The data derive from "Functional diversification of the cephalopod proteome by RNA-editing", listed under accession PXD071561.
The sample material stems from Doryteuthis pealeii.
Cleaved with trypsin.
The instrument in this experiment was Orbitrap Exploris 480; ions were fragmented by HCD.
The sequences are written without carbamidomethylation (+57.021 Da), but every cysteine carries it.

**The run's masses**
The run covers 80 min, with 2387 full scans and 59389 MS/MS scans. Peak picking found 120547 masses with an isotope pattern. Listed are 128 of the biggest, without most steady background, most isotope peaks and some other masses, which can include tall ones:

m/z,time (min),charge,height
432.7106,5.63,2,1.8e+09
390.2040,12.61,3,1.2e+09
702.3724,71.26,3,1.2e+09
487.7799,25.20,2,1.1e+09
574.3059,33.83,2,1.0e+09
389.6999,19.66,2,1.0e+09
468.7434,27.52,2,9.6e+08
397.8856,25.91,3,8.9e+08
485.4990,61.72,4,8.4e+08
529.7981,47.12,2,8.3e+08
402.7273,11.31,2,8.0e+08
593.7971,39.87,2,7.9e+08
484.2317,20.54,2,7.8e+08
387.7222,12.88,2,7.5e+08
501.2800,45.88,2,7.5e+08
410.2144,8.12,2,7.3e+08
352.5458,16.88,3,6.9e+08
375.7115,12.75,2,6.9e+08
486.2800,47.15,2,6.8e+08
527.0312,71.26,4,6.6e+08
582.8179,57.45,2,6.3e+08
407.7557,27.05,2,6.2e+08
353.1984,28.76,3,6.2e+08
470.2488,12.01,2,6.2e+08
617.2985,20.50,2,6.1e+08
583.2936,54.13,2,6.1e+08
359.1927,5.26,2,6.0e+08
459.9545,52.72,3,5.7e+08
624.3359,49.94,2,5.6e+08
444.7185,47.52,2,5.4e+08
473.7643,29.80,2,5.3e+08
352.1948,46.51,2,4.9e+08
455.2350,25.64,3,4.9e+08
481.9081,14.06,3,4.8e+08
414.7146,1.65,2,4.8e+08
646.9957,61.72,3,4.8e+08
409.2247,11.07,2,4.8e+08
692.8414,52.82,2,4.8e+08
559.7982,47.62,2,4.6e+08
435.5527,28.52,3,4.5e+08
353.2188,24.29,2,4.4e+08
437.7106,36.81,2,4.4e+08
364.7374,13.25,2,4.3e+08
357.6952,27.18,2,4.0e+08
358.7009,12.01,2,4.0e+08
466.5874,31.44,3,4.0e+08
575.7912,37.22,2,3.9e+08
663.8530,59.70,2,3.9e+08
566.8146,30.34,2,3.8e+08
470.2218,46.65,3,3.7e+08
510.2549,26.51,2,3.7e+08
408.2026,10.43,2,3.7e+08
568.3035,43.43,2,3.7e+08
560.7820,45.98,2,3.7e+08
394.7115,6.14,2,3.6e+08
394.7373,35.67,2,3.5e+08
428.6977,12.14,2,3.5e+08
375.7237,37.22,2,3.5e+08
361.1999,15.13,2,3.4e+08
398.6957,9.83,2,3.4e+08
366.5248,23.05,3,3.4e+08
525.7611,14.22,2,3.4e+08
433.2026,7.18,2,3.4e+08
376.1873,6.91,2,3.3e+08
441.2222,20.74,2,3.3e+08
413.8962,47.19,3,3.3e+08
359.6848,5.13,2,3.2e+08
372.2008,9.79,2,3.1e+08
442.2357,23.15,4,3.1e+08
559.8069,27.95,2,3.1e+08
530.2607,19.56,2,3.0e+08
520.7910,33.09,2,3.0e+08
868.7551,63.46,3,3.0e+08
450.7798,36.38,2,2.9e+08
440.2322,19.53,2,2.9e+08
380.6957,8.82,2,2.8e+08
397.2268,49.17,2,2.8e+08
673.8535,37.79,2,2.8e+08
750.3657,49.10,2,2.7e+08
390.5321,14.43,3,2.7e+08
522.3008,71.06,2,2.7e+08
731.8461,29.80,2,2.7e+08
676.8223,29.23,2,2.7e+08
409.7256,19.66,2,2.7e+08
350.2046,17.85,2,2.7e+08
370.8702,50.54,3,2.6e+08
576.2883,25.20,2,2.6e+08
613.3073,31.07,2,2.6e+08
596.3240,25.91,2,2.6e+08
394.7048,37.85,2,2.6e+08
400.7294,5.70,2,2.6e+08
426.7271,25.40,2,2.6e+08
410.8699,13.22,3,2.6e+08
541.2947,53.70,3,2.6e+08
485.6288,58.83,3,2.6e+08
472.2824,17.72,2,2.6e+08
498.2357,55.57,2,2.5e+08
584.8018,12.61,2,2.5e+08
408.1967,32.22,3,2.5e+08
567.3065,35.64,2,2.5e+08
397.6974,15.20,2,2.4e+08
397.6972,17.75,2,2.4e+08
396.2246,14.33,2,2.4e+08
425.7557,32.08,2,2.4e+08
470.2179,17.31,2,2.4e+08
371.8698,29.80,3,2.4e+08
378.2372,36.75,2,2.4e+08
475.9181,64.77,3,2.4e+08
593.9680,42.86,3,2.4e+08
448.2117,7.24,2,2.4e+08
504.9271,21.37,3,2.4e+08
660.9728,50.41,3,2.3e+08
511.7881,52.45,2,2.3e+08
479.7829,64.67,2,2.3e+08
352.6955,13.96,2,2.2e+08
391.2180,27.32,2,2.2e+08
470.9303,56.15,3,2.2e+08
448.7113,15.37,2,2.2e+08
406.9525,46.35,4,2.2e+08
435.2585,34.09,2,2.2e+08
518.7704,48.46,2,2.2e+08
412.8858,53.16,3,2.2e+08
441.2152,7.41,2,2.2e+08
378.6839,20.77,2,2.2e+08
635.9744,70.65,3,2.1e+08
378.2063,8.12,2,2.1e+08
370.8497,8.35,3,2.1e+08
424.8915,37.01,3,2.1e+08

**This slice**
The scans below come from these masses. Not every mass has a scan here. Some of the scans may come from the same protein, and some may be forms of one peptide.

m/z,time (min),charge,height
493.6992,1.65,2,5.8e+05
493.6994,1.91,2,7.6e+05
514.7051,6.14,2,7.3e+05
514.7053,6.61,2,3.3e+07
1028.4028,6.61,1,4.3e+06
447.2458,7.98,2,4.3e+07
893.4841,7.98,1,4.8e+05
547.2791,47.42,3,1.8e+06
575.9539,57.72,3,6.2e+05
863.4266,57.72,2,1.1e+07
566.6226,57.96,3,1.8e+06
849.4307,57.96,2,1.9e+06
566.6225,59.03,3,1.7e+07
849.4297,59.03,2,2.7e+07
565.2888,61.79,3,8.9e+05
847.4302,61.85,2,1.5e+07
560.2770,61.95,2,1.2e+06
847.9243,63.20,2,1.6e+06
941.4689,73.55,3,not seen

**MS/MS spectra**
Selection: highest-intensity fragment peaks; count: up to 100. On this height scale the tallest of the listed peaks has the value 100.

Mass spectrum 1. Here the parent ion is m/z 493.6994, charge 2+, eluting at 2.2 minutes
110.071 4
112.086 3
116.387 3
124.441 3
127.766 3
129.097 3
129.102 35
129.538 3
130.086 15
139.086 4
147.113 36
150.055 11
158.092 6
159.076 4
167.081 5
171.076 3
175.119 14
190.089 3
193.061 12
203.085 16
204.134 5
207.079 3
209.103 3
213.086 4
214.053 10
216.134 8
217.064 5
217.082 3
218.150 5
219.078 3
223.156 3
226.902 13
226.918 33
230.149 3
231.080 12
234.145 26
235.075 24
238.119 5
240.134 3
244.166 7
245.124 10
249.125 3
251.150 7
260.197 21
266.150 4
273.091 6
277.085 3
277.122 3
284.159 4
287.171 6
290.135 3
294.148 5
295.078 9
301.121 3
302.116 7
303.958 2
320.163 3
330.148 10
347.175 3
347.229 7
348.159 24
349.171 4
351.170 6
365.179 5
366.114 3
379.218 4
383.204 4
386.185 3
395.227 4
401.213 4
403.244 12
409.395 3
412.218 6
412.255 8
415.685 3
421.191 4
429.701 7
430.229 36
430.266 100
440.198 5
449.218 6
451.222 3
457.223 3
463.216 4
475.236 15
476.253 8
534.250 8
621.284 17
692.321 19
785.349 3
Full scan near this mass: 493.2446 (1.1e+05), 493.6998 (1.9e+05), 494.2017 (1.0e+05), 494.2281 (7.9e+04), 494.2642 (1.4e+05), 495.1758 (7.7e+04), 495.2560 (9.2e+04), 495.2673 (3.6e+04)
Ion assignments:
147.113: y1
234.145: y2
349.171: y3
463.216: y4
534.250: y5
621.284: y6
692.321: y7
295.078: b2
366.114: b3
129.102: y1-H2O
130.086: y1-NH3
216.134: y2-H2O
231.080: b2-CH4SO
302.116: b3-CH4SO
Potential peptides:
#1 M(+15.99)M(+15.99)ASANDSK, 99%
Protein: Rab3 (rab3, Q6BCV2, Doryteuthis pealeii)

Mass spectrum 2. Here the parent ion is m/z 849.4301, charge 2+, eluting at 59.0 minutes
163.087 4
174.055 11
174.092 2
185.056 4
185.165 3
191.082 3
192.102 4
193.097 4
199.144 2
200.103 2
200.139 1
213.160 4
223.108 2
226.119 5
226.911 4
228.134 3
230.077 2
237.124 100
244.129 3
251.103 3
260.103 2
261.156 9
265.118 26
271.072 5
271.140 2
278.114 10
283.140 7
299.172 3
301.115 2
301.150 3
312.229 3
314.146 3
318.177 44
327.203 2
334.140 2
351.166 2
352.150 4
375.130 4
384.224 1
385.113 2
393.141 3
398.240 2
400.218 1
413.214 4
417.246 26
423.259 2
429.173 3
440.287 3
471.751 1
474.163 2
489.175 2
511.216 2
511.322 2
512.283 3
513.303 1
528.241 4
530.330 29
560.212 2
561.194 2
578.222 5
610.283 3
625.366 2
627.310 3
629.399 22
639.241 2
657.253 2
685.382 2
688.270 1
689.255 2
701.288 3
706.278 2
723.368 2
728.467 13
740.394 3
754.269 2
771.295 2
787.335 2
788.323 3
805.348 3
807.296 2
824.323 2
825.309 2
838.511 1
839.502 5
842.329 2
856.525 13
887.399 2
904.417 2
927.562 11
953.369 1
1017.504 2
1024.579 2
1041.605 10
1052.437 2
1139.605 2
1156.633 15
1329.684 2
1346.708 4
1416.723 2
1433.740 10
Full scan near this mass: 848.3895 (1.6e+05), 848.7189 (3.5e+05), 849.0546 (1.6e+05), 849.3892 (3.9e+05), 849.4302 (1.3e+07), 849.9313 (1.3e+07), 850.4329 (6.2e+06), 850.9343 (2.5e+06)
Ion assignments:
261.156: y2
318.177: y3
417.246: y4
530.330: y5
629.399: y6
728.467: y7
856.525: y8
927.562: y9
1041.605: y10
1156.633: y11
1346.708: y12
1433.740: y13
265.118: b2
352.150: b3
657.253: b5
771.295: b6
842.329: b7
244.129: y2-NH3
301.150: y3-NH3
400.218: y4-NH3
513.303: y5-NH3
839.502: y8-NH3
1024.579: y10-NH3
1139.605: y11-NH3
1329.684: y12-NH3
1416.723: y13-NH3
334.140: b3-H2O
639.241: b5-H2O
754.269: b6-NH3
824.323: b7-H2O
825.309: b7-NH3
953.369: b8-NH3
1052.437: b9-NH3
237.124: a2
185.165: VL-CO internal
199.144: VV internal
200.103: AQ internal
200.139: QV-CO internal
213.160: VL internal
223.108: YS-CO internal
228.134: QV internal
230.077: DN internal
251.103: YS internal
260.103: SW(+3.99)-H2O internal
271.140: VGN internal
278.114: SW(+3.99) internal
299.172: AQV internal
301.115: DNA internal
312.229: VVL internal
314.146: NAQ internal
327.203: QVV internal
375.130: SW(+3.99)D-H2O internal
384.224: LVGN internal
393.141: SW(+3.99)D internal
398.240: AQVV internal
413.214: NAQV internal
429.173: DNAQ internal
440.287: QVVL internal
Potential peptides:
#1 TYSW(+3.99)DNAQVVLVGNK, 90%
Protein: Rab3 (rab3, Q6BCV2, Doryteuthis pealeii)

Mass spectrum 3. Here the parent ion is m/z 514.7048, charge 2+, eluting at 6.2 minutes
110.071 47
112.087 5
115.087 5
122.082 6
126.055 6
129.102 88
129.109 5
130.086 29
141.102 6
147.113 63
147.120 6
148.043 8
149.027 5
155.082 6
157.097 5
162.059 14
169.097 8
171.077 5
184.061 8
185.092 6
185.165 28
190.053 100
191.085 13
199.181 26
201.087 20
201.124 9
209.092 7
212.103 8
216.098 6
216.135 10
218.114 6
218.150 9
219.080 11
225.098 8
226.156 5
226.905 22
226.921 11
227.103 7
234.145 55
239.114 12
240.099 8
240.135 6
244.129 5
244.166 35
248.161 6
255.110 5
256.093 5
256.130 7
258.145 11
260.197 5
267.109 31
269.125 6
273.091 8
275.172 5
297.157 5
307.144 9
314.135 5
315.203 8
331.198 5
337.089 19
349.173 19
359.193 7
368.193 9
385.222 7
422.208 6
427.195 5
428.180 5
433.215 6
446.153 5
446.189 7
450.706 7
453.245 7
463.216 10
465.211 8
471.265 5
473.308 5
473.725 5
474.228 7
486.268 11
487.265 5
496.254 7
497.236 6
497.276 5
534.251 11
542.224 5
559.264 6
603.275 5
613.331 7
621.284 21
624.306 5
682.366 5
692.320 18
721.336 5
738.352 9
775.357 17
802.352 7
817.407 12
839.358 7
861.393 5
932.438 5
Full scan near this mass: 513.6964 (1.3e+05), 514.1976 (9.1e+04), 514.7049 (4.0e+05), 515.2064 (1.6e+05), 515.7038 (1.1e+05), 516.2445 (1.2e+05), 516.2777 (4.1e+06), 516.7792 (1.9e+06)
Relative to scan 1, this peptide measures about 42.01 Da heavier. Recurring here: that scan's y1, y2, y3, y4, y5, y6 and y7. Shifted by that mass: that scan's b2 to 337.089.
Ion assignments:
147.113: y1
234.145: y2
349.173: y3
463.216: y4
534.251: y5
621.284: y6
692.320: y7
839.358: y8
190.053: b1
337.089: b2
129.102: y1-H2O
130.086: y1-NH3
216.135: y2-H2O
446.189: y4-NH3
603.275: y6-H2O
775.357: y8-CH4SO
273.091: b2-CH4SO
162.059: a1
Potential peptides:
#1 (+42.01)-M(+15.99)M(+15.99)ASANDSK, 99%
Protein: Rab3 (rab3, Q6BCV2, Doryteuthis pealeii)

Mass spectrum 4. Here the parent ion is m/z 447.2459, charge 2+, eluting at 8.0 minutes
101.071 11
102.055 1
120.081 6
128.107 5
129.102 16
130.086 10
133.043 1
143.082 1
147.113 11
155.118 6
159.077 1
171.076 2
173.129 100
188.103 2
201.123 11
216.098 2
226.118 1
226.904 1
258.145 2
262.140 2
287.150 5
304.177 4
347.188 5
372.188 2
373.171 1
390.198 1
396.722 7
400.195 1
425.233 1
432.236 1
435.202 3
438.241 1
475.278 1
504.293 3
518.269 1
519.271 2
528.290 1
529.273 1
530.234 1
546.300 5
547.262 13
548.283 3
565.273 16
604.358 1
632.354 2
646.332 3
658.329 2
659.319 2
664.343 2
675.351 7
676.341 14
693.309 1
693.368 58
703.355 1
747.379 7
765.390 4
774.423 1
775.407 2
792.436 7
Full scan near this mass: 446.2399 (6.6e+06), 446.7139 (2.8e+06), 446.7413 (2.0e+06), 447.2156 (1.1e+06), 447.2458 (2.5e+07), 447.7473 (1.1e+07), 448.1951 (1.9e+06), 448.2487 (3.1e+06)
Ion assignments:
147.113: y1
262.140: y2
390.198: y3
546.300: y4
693.368: y5
347.188: y5++
792.436: y6
396.722: y6++
201.123: b2
504.293: b4
632.354: b5
747.379: b6
129.102: y1-H2O
130.086: y1-NH3
372.188: y3-H2O
373.171: y3-NH3
528.290: y4-H2O
529.273: y4-NH3
675.351: y5-H2O
676.341: y5-NH3
774.423: y6-H2O
775.407: y6-NH3
173.129: a2
604.358: a5
438.241: precursor-H2O++
304.177: FR internal
400.195: RQD internal
432.236: FRQ internal
547.262: FRQD internal
101.071: imm(Q)
120.081: imm(F)
Potential peptides:
#1 TVFRQDK, 99%
Protein: Rab3 (rab3, Q6BCV2, Doryteuthis pealeii)

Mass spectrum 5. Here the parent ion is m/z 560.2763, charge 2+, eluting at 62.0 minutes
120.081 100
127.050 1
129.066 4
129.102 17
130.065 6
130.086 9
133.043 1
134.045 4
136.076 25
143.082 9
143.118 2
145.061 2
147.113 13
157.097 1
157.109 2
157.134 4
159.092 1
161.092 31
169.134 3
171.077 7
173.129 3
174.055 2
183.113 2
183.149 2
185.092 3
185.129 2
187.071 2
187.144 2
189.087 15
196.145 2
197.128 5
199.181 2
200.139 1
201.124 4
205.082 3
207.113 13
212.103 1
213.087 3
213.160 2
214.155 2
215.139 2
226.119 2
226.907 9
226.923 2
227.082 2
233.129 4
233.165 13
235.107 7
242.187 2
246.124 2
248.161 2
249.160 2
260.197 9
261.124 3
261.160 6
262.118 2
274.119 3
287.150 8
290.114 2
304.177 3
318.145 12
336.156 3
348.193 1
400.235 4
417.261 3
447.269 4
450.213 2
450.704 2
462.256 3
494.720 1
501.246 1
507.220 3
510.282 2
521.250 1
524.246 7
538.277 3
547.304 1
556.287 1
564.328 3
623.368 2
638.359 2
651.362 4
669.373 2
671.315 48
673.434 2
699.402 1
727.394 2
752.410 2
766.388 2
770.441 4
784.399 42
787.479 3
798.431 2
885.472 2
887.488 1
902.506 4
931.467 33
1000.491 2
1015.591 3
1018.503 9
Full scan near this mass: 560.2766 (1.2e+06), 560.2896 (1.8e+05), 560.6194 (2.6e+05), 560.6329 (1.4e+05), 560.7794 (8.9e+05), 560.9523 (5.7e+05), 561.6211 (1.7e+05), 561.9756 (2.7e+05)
Ion assignments:
134.045: y1
205.082: y2
524.246: y4
671.315: y5
784.399: y6
931.467: y7
1018.503: y8
189.087: b2
336.156: b3
752.410: b6
187.071: y2-H2O
507.220: y4-NH3
766.388: y6-H2O
1000.491: y8-H2O
171.077: b2-H2O
318.145: b3-H2O
161.092: a2
207.113: SF-CO internal
233.165: FL-CO internal
235.107: SF internal
261.160: FL internal
304.177: FR internal
348.193: SFL internal
417.261: LFR internal
538.277: FRYA internal
564.328: FLFR internal
120.081: imm(F)
136.076: imm(Y)
Potential peptides:
#1 TSFLFRYAD, 99%
Protein: Rab3 (rab3, Q6BCV2, Doryteuthis pealeii)

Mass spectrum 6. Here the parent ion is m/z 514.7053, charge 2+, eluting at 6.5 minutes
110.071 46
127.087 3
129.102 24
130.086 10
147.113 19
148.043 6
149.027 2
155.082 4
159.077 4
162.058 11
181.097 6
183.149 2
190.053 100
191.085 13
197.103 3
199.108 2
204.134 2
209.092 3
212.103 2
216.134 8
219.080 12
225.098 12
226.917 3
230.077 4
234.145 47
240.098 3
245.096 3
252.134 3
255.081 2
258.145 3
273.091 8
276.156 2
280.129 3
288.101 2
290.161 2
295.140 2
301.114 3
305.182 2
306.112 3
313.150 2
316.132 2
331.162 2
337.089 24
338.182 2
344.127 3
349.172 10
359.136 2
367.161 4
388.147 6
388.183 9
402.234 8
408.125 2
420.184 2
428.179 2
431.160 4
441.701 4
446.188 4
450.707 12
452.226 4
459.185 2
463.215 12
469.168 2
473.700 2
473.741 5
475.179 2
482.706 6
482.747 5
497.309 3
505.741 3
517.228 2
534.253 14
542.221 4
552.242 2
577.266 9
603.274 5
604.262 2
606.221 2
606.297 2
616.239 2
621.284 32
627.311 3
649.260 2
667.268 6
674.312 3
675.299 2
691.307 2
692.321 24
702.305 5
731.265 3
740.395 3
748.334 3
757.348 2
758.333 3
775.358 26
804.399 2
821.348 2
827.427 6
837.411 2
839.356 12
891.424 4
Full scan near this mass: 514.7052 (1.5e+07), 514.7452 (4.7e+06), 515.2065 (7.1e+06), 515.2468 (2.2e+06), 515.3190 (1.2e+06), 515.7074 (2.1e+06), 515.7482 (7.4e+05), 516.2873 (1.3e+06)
The same precursor as scan 3 and at about the same time. The peaks in common include scan 3's y1, y2, y3, y4, y5, y6, y7 and y8.
Ion assignments:
147.113: y1
234.145: y2
349.172: y3
463.215: y4
534.253: y5
621.284: y6
692.321: y7
839.356: y8
420.184: y8++
190.053: b1
337.089: b2
408.125: b3
129.102: y1-H2O
130.086: y1-NH3
216.134: y2-H2O
331.162: y3-H2O
446.188: y4-NH3
517.228: y5-NH3
603.274: y6-H2O
604.262: y6-NH3
674.312: y7-H2O
675.299: y7-NH3
775.358: y8-CH4SO
821.348: y8-H2O
388.183: y8-CH4SO++
273.091: b2-CH4SO
344.127: b3-CH4SO
431.160: b4-CH4SO
616.239: b6-CH4SO
731.265: b7-CH4SO
162.058: a1
482.706: precursor-CH4SO++
159.077: AS internal
191.085: M(+15.99)A-CO internal
219.080: M(+15.99)A internal
230.077: ND internal
288.101: M(+15.99)AS-H2O internal
301.114: AND internal
306.112: M(+15.99)AS internal
388.147: SAND internal
Potential peptides:
#1 (+42.01)-M(+15.99)M(+15.99)ASANDSK, 99%
Protein: Rab3 (rab3, Q6BCV2, Doryteuthis pealeii)

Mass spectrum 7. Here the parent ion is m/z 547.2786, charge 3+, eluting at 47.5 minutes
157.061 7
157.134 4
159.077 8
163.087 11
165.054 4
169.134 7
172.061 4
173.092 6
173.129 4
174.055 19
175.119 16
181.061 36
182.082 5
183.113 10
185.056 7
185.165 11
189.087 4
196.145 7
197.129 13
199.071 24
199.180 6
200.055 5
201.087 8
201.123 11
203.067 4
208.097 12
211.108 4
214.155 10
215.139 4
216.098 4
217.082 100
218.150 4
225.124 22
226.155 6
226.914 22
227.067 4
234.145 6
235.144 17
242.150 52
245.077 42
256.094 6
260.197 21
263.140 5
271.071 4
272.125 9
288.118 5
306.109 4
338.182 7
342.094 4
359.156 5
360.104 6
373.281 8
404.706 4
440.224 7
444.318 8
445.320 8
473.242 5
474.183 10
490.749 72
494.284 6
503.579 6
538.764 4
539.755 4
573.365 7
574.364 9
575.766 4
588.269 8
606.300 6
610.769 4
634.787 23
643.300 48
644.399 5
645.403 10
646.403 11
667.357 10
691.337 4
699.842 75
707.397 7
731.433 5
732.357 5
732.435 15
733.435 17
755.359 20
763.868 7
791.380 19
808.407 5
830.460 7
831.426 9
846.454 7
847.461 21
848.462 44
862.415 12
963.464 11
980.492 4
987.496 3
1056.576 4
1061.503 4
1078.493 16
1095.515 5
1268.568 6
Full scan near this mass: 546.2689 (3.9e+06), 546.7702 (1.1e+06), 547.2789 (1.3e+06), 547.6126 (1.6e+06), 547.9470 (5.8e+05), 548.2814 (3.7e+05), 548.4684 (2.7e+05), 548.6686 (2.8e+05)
Ion assignments:
175.119: y1
338.182: y2
494.284: y3
808.407: y6
404.706: y6++
440.224: y7++
980.492: y8
490.749: y8++
1095.515: y9
643.300: y10++
699.842: y11++
763.868: y12++
242.150: b2
606.300: y4-NH3
791.380: y6-NH3
862.415: y7-NH3
963.464: y8-NH3
1078.493: y9-NH3
1268.568: y10-NH3
634.787: y10-NH3++
755.359: y12-NH3++
225.124: b2-NH3
214.155: a2
288.118: DTA internal
Potential peptides:
#1 LQIW(+3.99)DTAGQERYR, 90%
Protein: Rab3 (rab3, Q6BCV2, Doryteuthis pealeii)

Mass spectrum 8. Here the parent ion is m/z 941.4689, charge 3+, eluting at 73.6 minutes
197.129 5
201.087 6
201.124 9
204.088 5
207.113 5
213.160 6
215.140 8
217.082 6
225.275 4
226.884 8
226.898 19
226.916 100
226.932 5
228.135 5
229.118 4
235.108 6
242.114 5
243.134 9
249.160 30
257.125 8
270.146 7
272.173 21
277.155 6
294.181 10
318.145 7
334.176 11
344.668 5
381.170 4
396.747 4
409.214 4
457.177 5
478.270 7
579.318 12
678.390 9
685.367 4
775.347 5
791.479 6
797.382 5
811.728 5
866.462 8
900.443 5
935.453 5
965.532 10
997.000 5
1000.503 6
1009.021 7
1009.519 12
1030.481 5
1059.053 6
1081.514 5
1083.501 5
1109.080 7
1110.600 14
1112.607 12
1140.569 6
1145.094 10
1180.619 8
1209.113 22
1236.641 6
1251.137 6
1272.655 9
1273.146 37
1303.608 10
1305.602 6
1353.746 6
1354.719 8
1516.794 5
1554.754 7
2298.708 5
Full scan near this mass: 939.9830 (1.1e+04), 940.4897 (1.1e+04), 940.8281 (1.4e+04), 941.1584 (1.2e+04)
Ion assignments:
294.181: y2
409.214: y3
579.318: y5
678.390: y6
866.462: y8
965.532: y9
1112.607: y10
1303.608: b11
277.155: y2-NH3
1354.719: y13-NH3
318.145: b3-H2O
935.453: precursor-NH3+++
Potential peptides:
#1 TSFLFRYADDSFTSAFVSTVGIDFK via the M+1 peak, 90%
Protein: Rab3 (rab3, Q6BCV2, Doryteuthis pealeii)

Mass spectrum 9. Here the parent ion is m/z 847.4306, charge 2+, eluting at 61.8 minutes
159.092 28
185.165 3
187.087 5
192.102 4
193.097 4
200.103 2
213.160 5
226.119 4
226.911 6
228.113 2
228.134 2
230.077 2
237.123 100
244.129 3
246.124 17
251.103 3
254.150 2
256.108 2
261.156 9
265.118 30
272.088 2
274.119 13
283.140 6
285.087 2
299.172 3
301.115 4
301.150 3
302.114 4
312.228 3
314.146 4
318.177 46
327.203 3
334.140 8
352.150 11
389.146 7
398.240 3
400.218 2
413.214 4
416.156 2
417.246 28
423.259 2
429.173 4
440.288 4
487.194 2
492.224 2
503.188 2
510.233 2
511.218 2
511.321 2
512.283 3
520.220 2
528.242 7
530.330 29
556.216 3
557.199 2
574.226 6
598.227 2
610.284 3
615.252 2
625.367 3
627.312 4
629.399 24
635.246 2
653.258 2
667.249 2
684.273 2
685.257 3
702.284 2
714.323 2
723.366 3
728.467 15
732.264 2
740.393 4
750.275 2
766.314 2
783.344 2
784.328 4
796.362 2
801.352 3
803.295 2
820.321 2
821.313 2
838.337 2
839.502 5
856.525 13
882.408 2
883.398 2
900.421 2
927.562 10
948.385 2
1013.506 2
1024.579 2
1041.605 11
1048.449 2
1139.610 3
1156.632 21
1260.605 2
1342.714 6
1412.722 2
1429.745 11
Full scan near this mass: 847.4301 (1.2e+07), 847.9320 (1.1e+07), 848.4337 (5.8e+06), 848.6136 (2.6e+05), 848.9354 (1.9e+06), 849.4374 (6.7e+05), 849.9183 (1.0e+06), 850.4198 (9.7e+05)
Relative to scan 2, this peptide measures about 4.00 Da lighter. The peaks in common include that scan's y4, y5, y6, y7, y8, y9, y10 and y11. Moved by the same mass: that scan's b5 to 653.258, b7 to 838.337, y12 to 1342.714, y13 to 1429.745.
Ion assignments:
261.156: y2
318.177: y3
417.246: y4
530.330: y5
629.399: y6
728.467: y7
856.525: y8
927.562: y9
1041.605: y10
1156.632: y11
1342.714: y12
1429.745: y13
265.118: b2
352.150: b3
653.258: b5
838.337: b7
244.129: y2-NH3
301.150: y3-NH3
400.218: y4-NH3
839.502: y8-NH3
1024.579: y10-NH3
1139.610: y11-NH3
1412.722: y13-NH3
334.140: b3-H2O
520.220: b4-H2O
635.246: b5-H2O
750.275: b6-NH3
820.321: b7-H2O
821.313: b7-NH3
948.385: b8-H2O
237.123: a2
185.165: VL-CO internal
200.103: AQ internal
213.160: VL internal
228.134: QV internal
230.077: DN internal
246.124: SW-CO internal
251.103: YS internal
256.108: SW-H2O internal
274.119: SW internal
299.172: AQV internal
301.115: DNA internal
302.114: WD internal
312.228: VVL internal
314.146: NAQ internal
327.203: QVV internal
389.146: SWD internal
398.240: AQVV internal
413.214: NAQV internal
416.156: WDN internal
429.173: DNAQ internal
440.288: QVVL internal
487.194: WDNA internal
503.188: SWDN internal
159.092: imm(W)
Potential peptides:
#1 TYSWDNAQVVLVGNK, 99%
Protein: Rab3 (rab3, Q6BCV2, Doryteuthis pealeii)

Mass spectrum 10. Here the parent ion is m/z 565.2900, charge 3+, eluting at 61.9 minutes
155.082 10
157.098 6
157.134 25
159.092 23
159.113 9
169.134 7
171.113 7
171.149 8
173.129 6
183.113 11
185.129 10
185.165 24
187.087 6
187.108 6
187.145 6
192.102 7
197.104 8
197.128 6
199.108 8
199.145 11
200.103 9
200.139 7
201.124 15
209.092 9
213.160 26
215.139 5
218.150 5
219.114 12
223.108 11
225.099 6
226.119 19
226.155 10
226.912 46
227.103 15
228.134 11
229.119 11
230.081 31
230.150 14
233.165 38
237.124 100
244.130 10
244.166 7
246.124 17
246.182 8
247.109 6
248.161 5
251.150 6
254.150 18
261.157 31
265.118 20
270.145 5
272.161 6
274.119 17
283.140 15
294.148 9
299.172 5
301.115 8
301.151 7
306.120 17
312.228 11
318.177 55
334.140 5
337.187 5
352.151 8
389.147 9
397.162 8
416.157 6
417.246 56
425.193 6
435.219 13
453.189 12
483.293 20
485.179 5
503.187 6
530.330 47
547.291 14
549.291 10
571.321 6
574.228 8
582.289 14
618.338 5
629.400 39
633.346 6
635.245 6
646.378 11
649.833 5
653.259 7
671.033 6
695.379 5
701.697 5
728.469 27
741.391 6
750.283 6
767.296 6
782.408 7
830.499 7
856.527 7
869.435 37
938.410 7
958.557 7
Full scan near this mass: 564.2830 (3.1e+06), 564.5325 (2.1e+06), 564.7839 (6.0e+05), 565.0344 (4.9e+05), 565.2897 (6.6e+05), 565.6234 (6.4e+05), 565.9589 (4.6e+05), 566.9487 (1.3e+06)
Same neutral mass as scan 9, in a different charge state and at about the same time. Shared peaks include scan 9's b5, y2, y3, y4, y5, y6, y7 and y8.
Ion assignments:
261.157: y2
318.177: y3
417.246: y4
530.330: y5
629.400: y6
728.469: y7
856.527: y8
265.118: b2
352.151: b3
653.259: b5
767.296: b6
244.130: y2-NH3
301.151: y3-NH3
247.109: b2-H2O
334.140: b3-H2O
635.245: b5-H2O
237.124: a2
299.172: AQV internal
301.115: DNA internal
312.228: VVL internal
389.147: SWD internal
416.157: WDN internal
503.187: SWDN internal
159.092: imm(W)
Potential peptides:
#1 TYSWDNAQVVLVGNK, 99%
Protein: Rab3 (rab3, Q6BCV2, Doryteuthis pealeii)

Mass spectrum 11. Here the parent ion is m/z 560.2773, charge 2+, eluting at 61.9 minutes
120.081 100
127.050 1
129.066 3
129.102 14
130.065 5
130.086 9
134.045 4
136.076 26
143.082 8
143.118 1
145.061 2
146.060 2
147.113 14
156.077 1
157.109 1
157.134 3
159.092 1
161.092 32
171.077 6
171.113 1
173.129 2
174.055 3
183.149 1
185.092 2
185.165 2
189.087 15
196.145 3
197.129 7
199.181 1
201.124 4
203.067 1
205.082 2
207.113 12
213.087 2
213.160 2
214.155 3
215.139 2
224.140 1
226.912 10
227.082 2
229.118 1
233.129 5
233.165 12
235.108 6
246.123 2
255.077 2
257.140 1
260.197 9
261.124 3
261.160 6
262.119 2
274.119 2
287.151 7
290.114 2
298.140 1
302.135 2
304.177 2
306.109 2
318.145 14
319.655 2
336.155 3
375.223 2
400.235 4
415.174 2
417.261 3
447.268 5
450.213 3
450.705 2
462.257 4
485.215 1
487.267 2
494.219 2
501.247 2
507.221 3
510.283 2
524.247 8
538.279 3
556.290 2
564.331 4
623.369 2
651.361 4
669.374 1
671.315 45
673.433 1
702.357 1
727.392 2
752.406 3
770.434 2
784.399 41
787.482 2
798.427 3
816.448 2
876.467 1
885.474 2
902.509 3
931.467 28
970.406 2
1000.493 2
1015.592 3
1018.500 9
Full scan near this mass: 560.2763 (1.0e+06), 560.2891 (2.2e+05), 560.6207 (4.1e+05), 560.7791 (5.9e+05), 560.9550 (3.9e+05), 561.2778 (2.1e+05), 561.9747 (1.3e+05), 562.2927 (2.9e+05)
Same precursor as scan 5 and at about the same time. Recurring here: that scan's b6, y1, y2, y4, y5, y6, y7 and y8.
Ion assignments:
134.045: y1
205.082: y2
524.247: y4
671.315: y5
784.399: y6
931.467: y7
1018.500: y8
189.087: b2
336.155: b3
752.406: b6
507.221: y4-NH3
1000.493: y8-H2O
171.077: b2-H2O
318.145: b3-H2O
161.092: a2
207.113: SF-CO internal
233.165: FL-CO internal
235.108: SF internal
261.160: FL internal
304.177: FR internal
417.261: LFR internal
538.279: FRYA internal
564.331: FLFR internal
120.081: imm(F)
136.076: imm(Y)
Potential peptides:
#1 TSFLFRYAD, 99%
Protein: Rab3 (rab3, Q6BCV2, Doryteuthis pealeii)

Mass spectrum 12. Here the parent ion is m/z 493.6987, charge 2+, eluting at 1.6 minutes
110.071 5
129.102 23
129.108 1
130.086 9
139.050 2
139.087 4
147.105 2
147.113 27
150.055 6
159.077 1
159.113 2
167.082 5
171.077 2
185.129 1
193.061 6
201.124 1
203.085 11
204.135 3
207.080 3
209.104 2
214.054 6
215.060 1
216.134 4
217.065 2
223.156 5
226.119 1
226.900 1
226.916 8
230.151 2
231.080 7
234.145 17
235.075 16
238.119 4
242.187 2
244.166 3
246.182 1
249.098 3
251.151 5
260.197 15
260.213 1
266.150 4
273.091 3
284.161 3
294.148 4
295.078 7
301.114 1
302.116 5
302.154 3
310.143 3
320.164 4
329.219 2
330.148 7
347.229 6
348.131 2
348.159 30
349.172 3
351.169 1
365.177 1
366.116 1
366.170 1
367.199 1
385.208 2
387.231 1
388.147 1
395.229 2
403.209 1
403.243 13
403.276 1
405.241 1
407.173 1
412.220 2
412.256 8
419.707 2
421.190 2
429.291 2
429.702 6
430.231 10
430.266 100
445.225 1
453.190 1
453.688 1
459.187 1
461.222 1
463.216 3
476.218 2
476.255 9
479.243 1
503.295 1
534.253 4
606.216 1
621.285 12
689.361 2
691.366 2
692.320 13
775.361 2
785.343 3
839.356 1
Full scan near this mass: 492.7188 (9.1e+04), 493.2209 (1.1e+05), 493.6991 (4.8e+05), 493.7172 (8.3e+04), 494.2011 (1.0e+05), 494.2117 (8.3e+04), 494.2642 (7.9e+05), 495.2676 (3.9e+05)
Same precursor as scan 1. Recurring here: scan 1's b3, y1, y2, y3, y4, y5, y6 and y7.
Ion assignments:
147.113: y1
234.145: y2
349.172: y3
463.216: y4
534.253: y5
621.285: y6
692.320: y7
839.356: y8
295.078: b2
366.116: b3
129.102: y1-H2O
130.086: y1-NH3
216.134: y2-H2O
775.361: y8-CH4SO
231.080: b2-CH4SO
302.116: b3-CH4SO
Potential peptides:
#1 M(+15.99)M(+15.99)ASANDSK, 99%
Protein: Rab3 (rab3, Q6BCV2, Doryteuthis pealeii)

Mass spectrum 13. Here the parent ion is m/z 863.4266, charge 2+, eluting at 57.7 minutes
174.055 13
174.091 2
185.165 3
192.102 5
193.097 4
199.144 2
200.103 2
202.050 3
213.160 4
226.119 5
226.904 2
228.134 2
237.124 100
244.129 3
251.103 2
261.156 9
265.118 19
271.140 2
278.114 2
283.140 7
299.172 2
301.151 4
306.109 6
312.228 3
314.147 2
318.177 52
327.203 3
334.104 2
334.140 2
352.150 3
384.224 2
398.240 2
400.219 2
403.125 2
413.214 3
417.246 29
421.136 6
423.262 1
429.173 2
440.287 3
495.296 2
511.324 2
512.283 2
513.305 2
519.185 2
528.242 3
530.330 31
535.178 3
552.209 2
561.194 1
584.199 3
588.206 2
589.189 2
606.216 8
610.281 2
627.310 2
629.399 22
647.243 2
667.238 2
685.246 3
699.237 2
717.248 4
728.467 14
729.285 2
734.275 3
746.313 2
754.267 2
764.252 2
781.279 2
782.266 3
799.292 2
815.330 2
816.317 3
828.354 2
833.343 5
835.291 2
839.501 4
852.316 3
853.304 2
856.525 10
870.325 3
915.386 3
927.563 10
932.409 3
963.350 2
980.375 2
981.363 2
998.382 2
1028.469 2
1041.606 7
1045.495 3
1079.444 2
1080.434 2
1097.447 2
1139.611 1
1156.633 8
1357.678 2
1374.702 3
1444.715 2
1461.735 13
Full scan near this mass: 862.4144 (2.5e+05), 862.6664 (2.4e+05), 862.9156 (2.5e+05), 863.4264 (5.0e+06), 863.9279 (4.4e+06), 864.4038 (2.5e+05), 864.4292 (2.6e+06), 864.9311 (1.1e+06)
Compared with scan 10, this peptide measures about 31.99 Da heavier. Shared peaks include that scan's b3, y2, y3, y4, y5, y6, y7 and y8. Shifted by that mass: that scan's b5 to 685.246, b6 to 799.292.
Ion assignments:
261.156: y2
318.177: y3
417.246: y4
530.330: y5
629.399: y6
728.467: y7
856.525: y8
927.563: y9
1041.606: y10
1156.633: y11
1374.702: y12
1461.735: y13
265.118: b2
352.150: b3
685.246: b5
799.292: b6
870.325: b7
998.382: b8
1097.447: b9
244.129: y2-NH3
301.151: y3-NH3
400.219: y4-NH3
513.305: y5-NH3
839.501: y8-NH3
1139.611: y11-NH3
1357.678: y12-NH3
1444.715: y13-NH3
334.140: b3-H2O
552.209: b4-H2O
667.238: b5-H2O
781.279: b6-H2O
782.266: b6-NH3
852.316: b7-H2O
853.304: b7-NH3
980.375: b8-H2O
981.363: b8-NH3
1079.444: b9-H2O
1080.434: b9-NH3
237.124: a2
185.165: VL-CO internal
199.144: VV internal
200.103: AQ internal
213.160: VL internal
228.134: QV internal
251.103: YS internal
271.140: VGN internal
278.114: SW(+31.99)-CO internal
299.172: AQV internal
306.109: SW(+31.99) internal
312.228: VVL internal
314.147: NAQ internal
327.203: QVV internal
334.104: W(+31.99)D internal
384.224: LVGN internal
398.240: AQVV internal
403.125: SW(+31.99)D-H2O internal
413.214: NAQV internal
421.136: SW(+31.99)D internal
429.173: DNAQ internal
440.287: QVVL internal
519.185: W(+31.99)DNA internal
535.178: SW(+31.99)DN internal
584.199: YSW(+31.99)D internal
Potential peptides:
#1 TYSW(+31.99)DNAQVVLVGNK, 90%
Protein: Rab3 (rab3, Q6BCV2, Doryteuthis pealeii)

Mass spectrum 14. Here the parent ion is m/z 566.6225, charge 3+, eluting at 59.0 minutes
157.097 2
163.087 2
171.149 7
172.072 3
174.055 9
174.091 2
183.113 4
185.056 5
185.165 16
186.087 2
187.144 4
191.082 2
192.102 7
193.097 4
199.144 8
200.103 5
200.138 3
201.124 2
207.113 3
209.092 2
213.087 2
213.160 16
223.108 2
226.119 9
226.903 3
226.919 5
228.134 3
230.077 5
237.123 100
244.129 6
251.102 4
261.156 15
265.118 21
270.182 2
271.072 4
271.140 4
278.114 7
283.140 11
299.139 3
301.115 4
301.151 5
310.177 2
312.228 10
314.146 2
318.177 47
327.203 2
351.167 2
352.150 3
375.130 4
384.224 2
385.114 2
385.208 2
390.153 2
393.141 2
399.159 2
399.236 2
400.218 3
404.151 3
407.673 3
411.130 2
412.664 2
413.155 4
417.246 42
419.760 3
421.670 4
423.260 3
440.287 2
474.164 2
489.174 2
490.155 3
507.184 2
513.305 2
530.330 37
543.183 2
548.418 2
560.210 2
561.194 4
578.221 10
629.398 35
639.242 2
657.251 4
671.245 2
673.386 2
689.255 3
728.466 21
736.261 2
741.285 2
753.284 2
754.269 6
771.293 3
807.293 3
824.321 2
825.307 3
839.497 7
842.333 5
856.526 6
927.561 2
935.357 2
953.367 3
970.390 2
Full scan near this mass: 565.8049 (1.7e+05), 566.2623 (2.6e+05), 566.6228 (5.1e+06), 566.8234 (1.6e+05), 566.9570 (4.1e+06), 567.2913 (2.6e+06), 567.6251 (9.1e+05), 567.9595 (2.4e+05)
Same neutral mass as scan 2, at another charge and at about the same time. Shared peaks include that scan's y2, y3, y4, y5, y6, y7, y8 and y9.
Ion assignments:
261.156: y2
318.177: y3
417.246: y4
530.330: y5
629.398: y6
728.466: y7
856.526: y8
927.561: y9
265.118: b2
352.150: b3
657.251: b5
771.293: b6
842.333: b7
970.390: b8
244.129: y2-NH3
301.151: y3-NH3
399.236: y4-H2O
400.218: y4-NH3
513.305: y5-NH3
839.497: y8-NH3
639.242: b5-H2O
753.284: b6-H2O
754.269: b6-NH3
824.321: b7-H2O
825.307: b7-NH3
953.367: b8-NH3
237.123: a2
157.097: VG internal
171.149: VV-CO internal
172.072: GN internal
185.165: VL-CO internal
186.087: NA internal
199.144: VV internal
200.103: AQ internal
200.138: QV-CO internal
213.160: VL internal
223.108: YS-CO internal
228.134: QV internal
230.077: DN internal
251.102: YS internal
270.182: LVG internal
271.140: VGN internal
278.114: SW(+3.99) internal
301.115: DNA internal
312.228: VVL internal
314.146: NAQ internal
327.203: QVV internal
375.130: SW(+3.99)D-H2O internal
384.224: LVGN internal
393.141: SW(+3.99)D internal
440.287: QVVL internal
507.184: SW(+3.99)DN internal
Potential peptides:
#1 TYSW(+3.99)DNAQVVLVGNK, 90%
Protein: Rab3 (rab3, Q6BCV2, Doryteuthis pealeii)

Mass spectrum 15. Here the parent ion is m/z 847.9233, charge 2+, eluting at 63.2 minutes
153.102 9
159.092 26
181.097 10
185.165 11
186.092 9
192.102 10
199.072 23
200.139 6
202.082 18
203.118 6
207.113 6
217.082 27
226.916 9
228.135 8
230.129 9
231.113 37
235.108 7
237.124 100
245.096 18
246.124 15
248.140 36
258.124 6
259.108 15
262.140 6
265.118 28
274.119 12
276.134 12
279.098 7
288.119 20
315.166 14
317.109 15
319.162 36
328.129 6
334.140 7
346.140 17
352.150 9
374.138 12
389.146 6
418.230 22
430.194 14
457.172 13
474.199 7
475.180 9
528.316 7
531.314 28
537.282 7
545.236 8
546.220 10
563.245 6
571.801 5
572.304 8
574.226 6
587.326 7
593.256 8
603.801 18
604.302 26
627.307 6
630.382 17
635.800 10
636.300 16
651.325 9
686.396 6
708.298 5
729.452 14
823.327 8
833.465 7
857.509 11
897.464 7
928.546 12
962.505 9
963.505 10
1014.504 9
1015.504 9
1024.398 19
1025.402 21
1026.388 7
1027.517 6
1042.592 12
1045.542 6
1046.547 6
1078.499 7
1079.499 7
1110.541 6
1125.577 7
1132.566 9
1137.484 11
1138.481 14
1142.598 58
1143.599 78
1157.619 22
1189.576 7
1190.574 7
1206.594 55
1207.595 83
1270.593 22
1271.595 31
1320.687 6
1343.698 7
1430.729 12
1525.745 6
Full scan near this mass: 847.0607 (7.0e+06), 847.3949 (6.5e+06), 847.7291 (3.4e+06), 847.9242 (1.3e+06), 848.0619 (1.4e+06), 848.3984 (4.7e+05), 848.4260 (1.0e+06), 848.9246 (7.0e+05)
Compared with scan 10, this peptide measures about 0.98 Da heavier. Recurring here: that scan's b2 and b3. Shifted by that mass: that scan's y2 to 262.140, y3 to 319.162, y4 to 418.230, y5 to 531.314, y6 to 630.382.
Ion assignments:
262.140: y2
319.162: y3
418.230: y4
531.314: y5
630.382: y6
729.452: y7
857.509: y8
928.546: y9
1042.592: y10
1157.619: y11
1343.698: y12
1430.729: y13
265.118: b2
352.150: b3
334.140: b3-H2O
237.124: a2
389.146: SWD internal
159.092: imm(W)
Potential peptides:
#1 TYSWDNAQVVLVGN(+0.98)K, 99%
Protein: Rab3 (rab3, Q6BCV2, Doryteuthis pealeii)

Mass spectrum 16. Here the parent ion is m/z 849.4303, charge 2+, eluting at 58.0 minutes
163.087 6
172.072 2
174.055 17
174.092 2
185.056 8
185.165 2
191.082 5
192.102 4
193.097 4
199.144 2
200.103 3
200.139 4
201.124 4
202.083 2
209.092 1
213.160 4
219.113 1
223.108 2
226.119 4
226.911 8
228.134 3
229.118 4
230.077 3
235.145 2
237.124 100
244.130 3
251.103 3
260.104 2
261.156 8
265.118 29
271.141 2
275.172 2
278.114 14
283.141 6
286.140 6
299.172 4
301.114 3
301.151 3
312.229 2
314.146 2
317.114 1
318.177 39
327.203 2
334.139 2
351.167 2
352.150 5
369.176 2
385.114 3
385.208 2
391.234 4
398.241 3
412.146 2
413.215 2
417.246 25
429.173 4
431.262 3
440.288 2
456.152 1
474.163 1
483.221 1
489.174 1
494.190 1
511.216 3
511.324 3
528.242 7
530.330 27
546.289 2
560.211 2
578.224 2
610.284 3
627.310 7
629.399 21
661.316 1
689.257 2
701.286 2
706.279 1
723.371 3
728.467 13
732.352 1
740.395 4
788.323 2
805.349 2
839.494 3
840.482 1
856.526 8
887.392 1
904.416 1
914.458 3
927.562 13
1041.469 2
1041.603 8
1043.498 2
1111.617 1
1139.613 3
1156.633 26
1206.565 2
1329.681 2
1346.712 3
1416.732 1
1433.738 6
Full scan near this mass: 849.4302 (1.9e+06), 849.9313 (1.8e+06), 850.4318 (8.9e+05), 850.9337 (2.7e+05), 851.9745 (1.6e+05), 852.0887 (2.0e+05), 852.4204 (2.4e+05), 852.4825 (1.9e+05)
Same neutral mass as scan 14, in a different charge state. Recurring here: scan 14's y2, y3, y4, y5, y6, y7, y8 and y9.
Ion assignments:
261.156: y2
318.177: y3
417.246: y4
530.330: y5
629.399: y6
728.467: y7
856.526: y8
927.562: y9
1041.603: y10
1156.633: y11
1346.712: y12
1433.738: y13
265.118: b2
352.150: b3
244.130: y2-NH3
301.151: y3-NH3
839.494: y8-NH3
1139.613: y11-NH3
1329.681: y12-NH3
334.139: b3-H2O
237.124: a2
172.072: GN internal
185.165: VL-CO internal
199.144: VV internal
200.103: AQ internal
200.139: QV-CO internal
202.083: DN-CO internal
213.160: VL internal
223.108: YS-CO internal
228.134: QV internal
230.077: DN internal
251.103: YS internal
260.104: SW(+3.99)-H2O internal
271.141: VGN internal
278.114: SW(+3.99) internal
299.172: AQV internal
301.114: DNA internal
312.229: VVL internal
314.146: NAQ internal
327.203: QVV internal
398.241: AQVV internal
413.215: NAQV internal
429.173: DNAQ internal
440.288: QVVL internal
Potential peptides:
#1 TYSW(+3.99)DNAQVVLVGNK, 90%
Protein: Rab3 (rab3, Q6BCV2, Doryteuthis pealeii)

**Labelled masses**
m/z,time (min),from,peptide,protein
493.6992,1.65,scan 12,M(+15.99)M(+15.99)ASANDSK,rab3
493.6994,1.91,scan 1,M(+15.99)M(+15.99)ASANDSK,rab3
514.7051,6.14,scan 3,(+42.01)-M(+15.99)M(+15.99)ASANDSK,rab3
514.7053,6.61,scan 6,(+42.01)-M(+15.99)M(+15.99)ASANDSK,rab3
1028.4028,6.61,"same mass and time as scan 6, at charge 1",(+42.01)-M(+15.99)M(+15.99)ASANDSK,rab3
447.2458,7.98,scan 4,TVFRQDK,rab3
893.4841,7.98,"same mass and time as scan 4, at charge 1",TVFRQDK,rab3
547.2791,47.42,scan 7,LQIW(+3.99)DTAGQERYR,rab3
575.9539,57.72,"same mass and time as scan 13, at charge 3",TYSW(+31.99)DNAQVVLVGNK,rab3
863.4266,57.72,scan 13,TYSW(+31.99)DNAQVVLVGNK,rab3
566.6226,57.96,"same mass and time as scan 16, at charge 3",TYSW(+3.99)DNAQVVLVGNK,rab3
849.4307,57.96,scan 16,TYSW(+3.99)DNAQVVLVGNK,rab3
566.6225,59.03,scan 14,TYSW(+3.99)DNAQVVLVGNK,rab3
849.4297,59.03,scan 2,TYSW(+3.99)DNAQVVLVGNK,rab3
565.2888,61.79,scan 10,TYSWDNAQVVLVGNK,rab3
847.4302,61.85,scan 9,TYSWDNAQVVLVGNK,rab3
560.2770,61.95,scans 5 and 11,TSFLFRYAD,rab3
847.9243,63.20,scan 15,TYSWDNAQVVLVGN(+0.98)K,rab3
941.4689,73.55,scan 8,TSFLFRYADDSFTSAFVSTVGIDFK via the M+1 peak,rab3

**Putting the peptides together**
- Scans 1, 2, 3, 4, 5, 6, 7, 8, 9, 10, 11, 12, 13, 14, 15 and 16: 6 peptides of Rab3 (rab3, Q6BCV2, Doryteuthis pealeii). These scans cover residues 1-9, 36-60, 63-69, 73-85 and 122-136 of its 220 residues.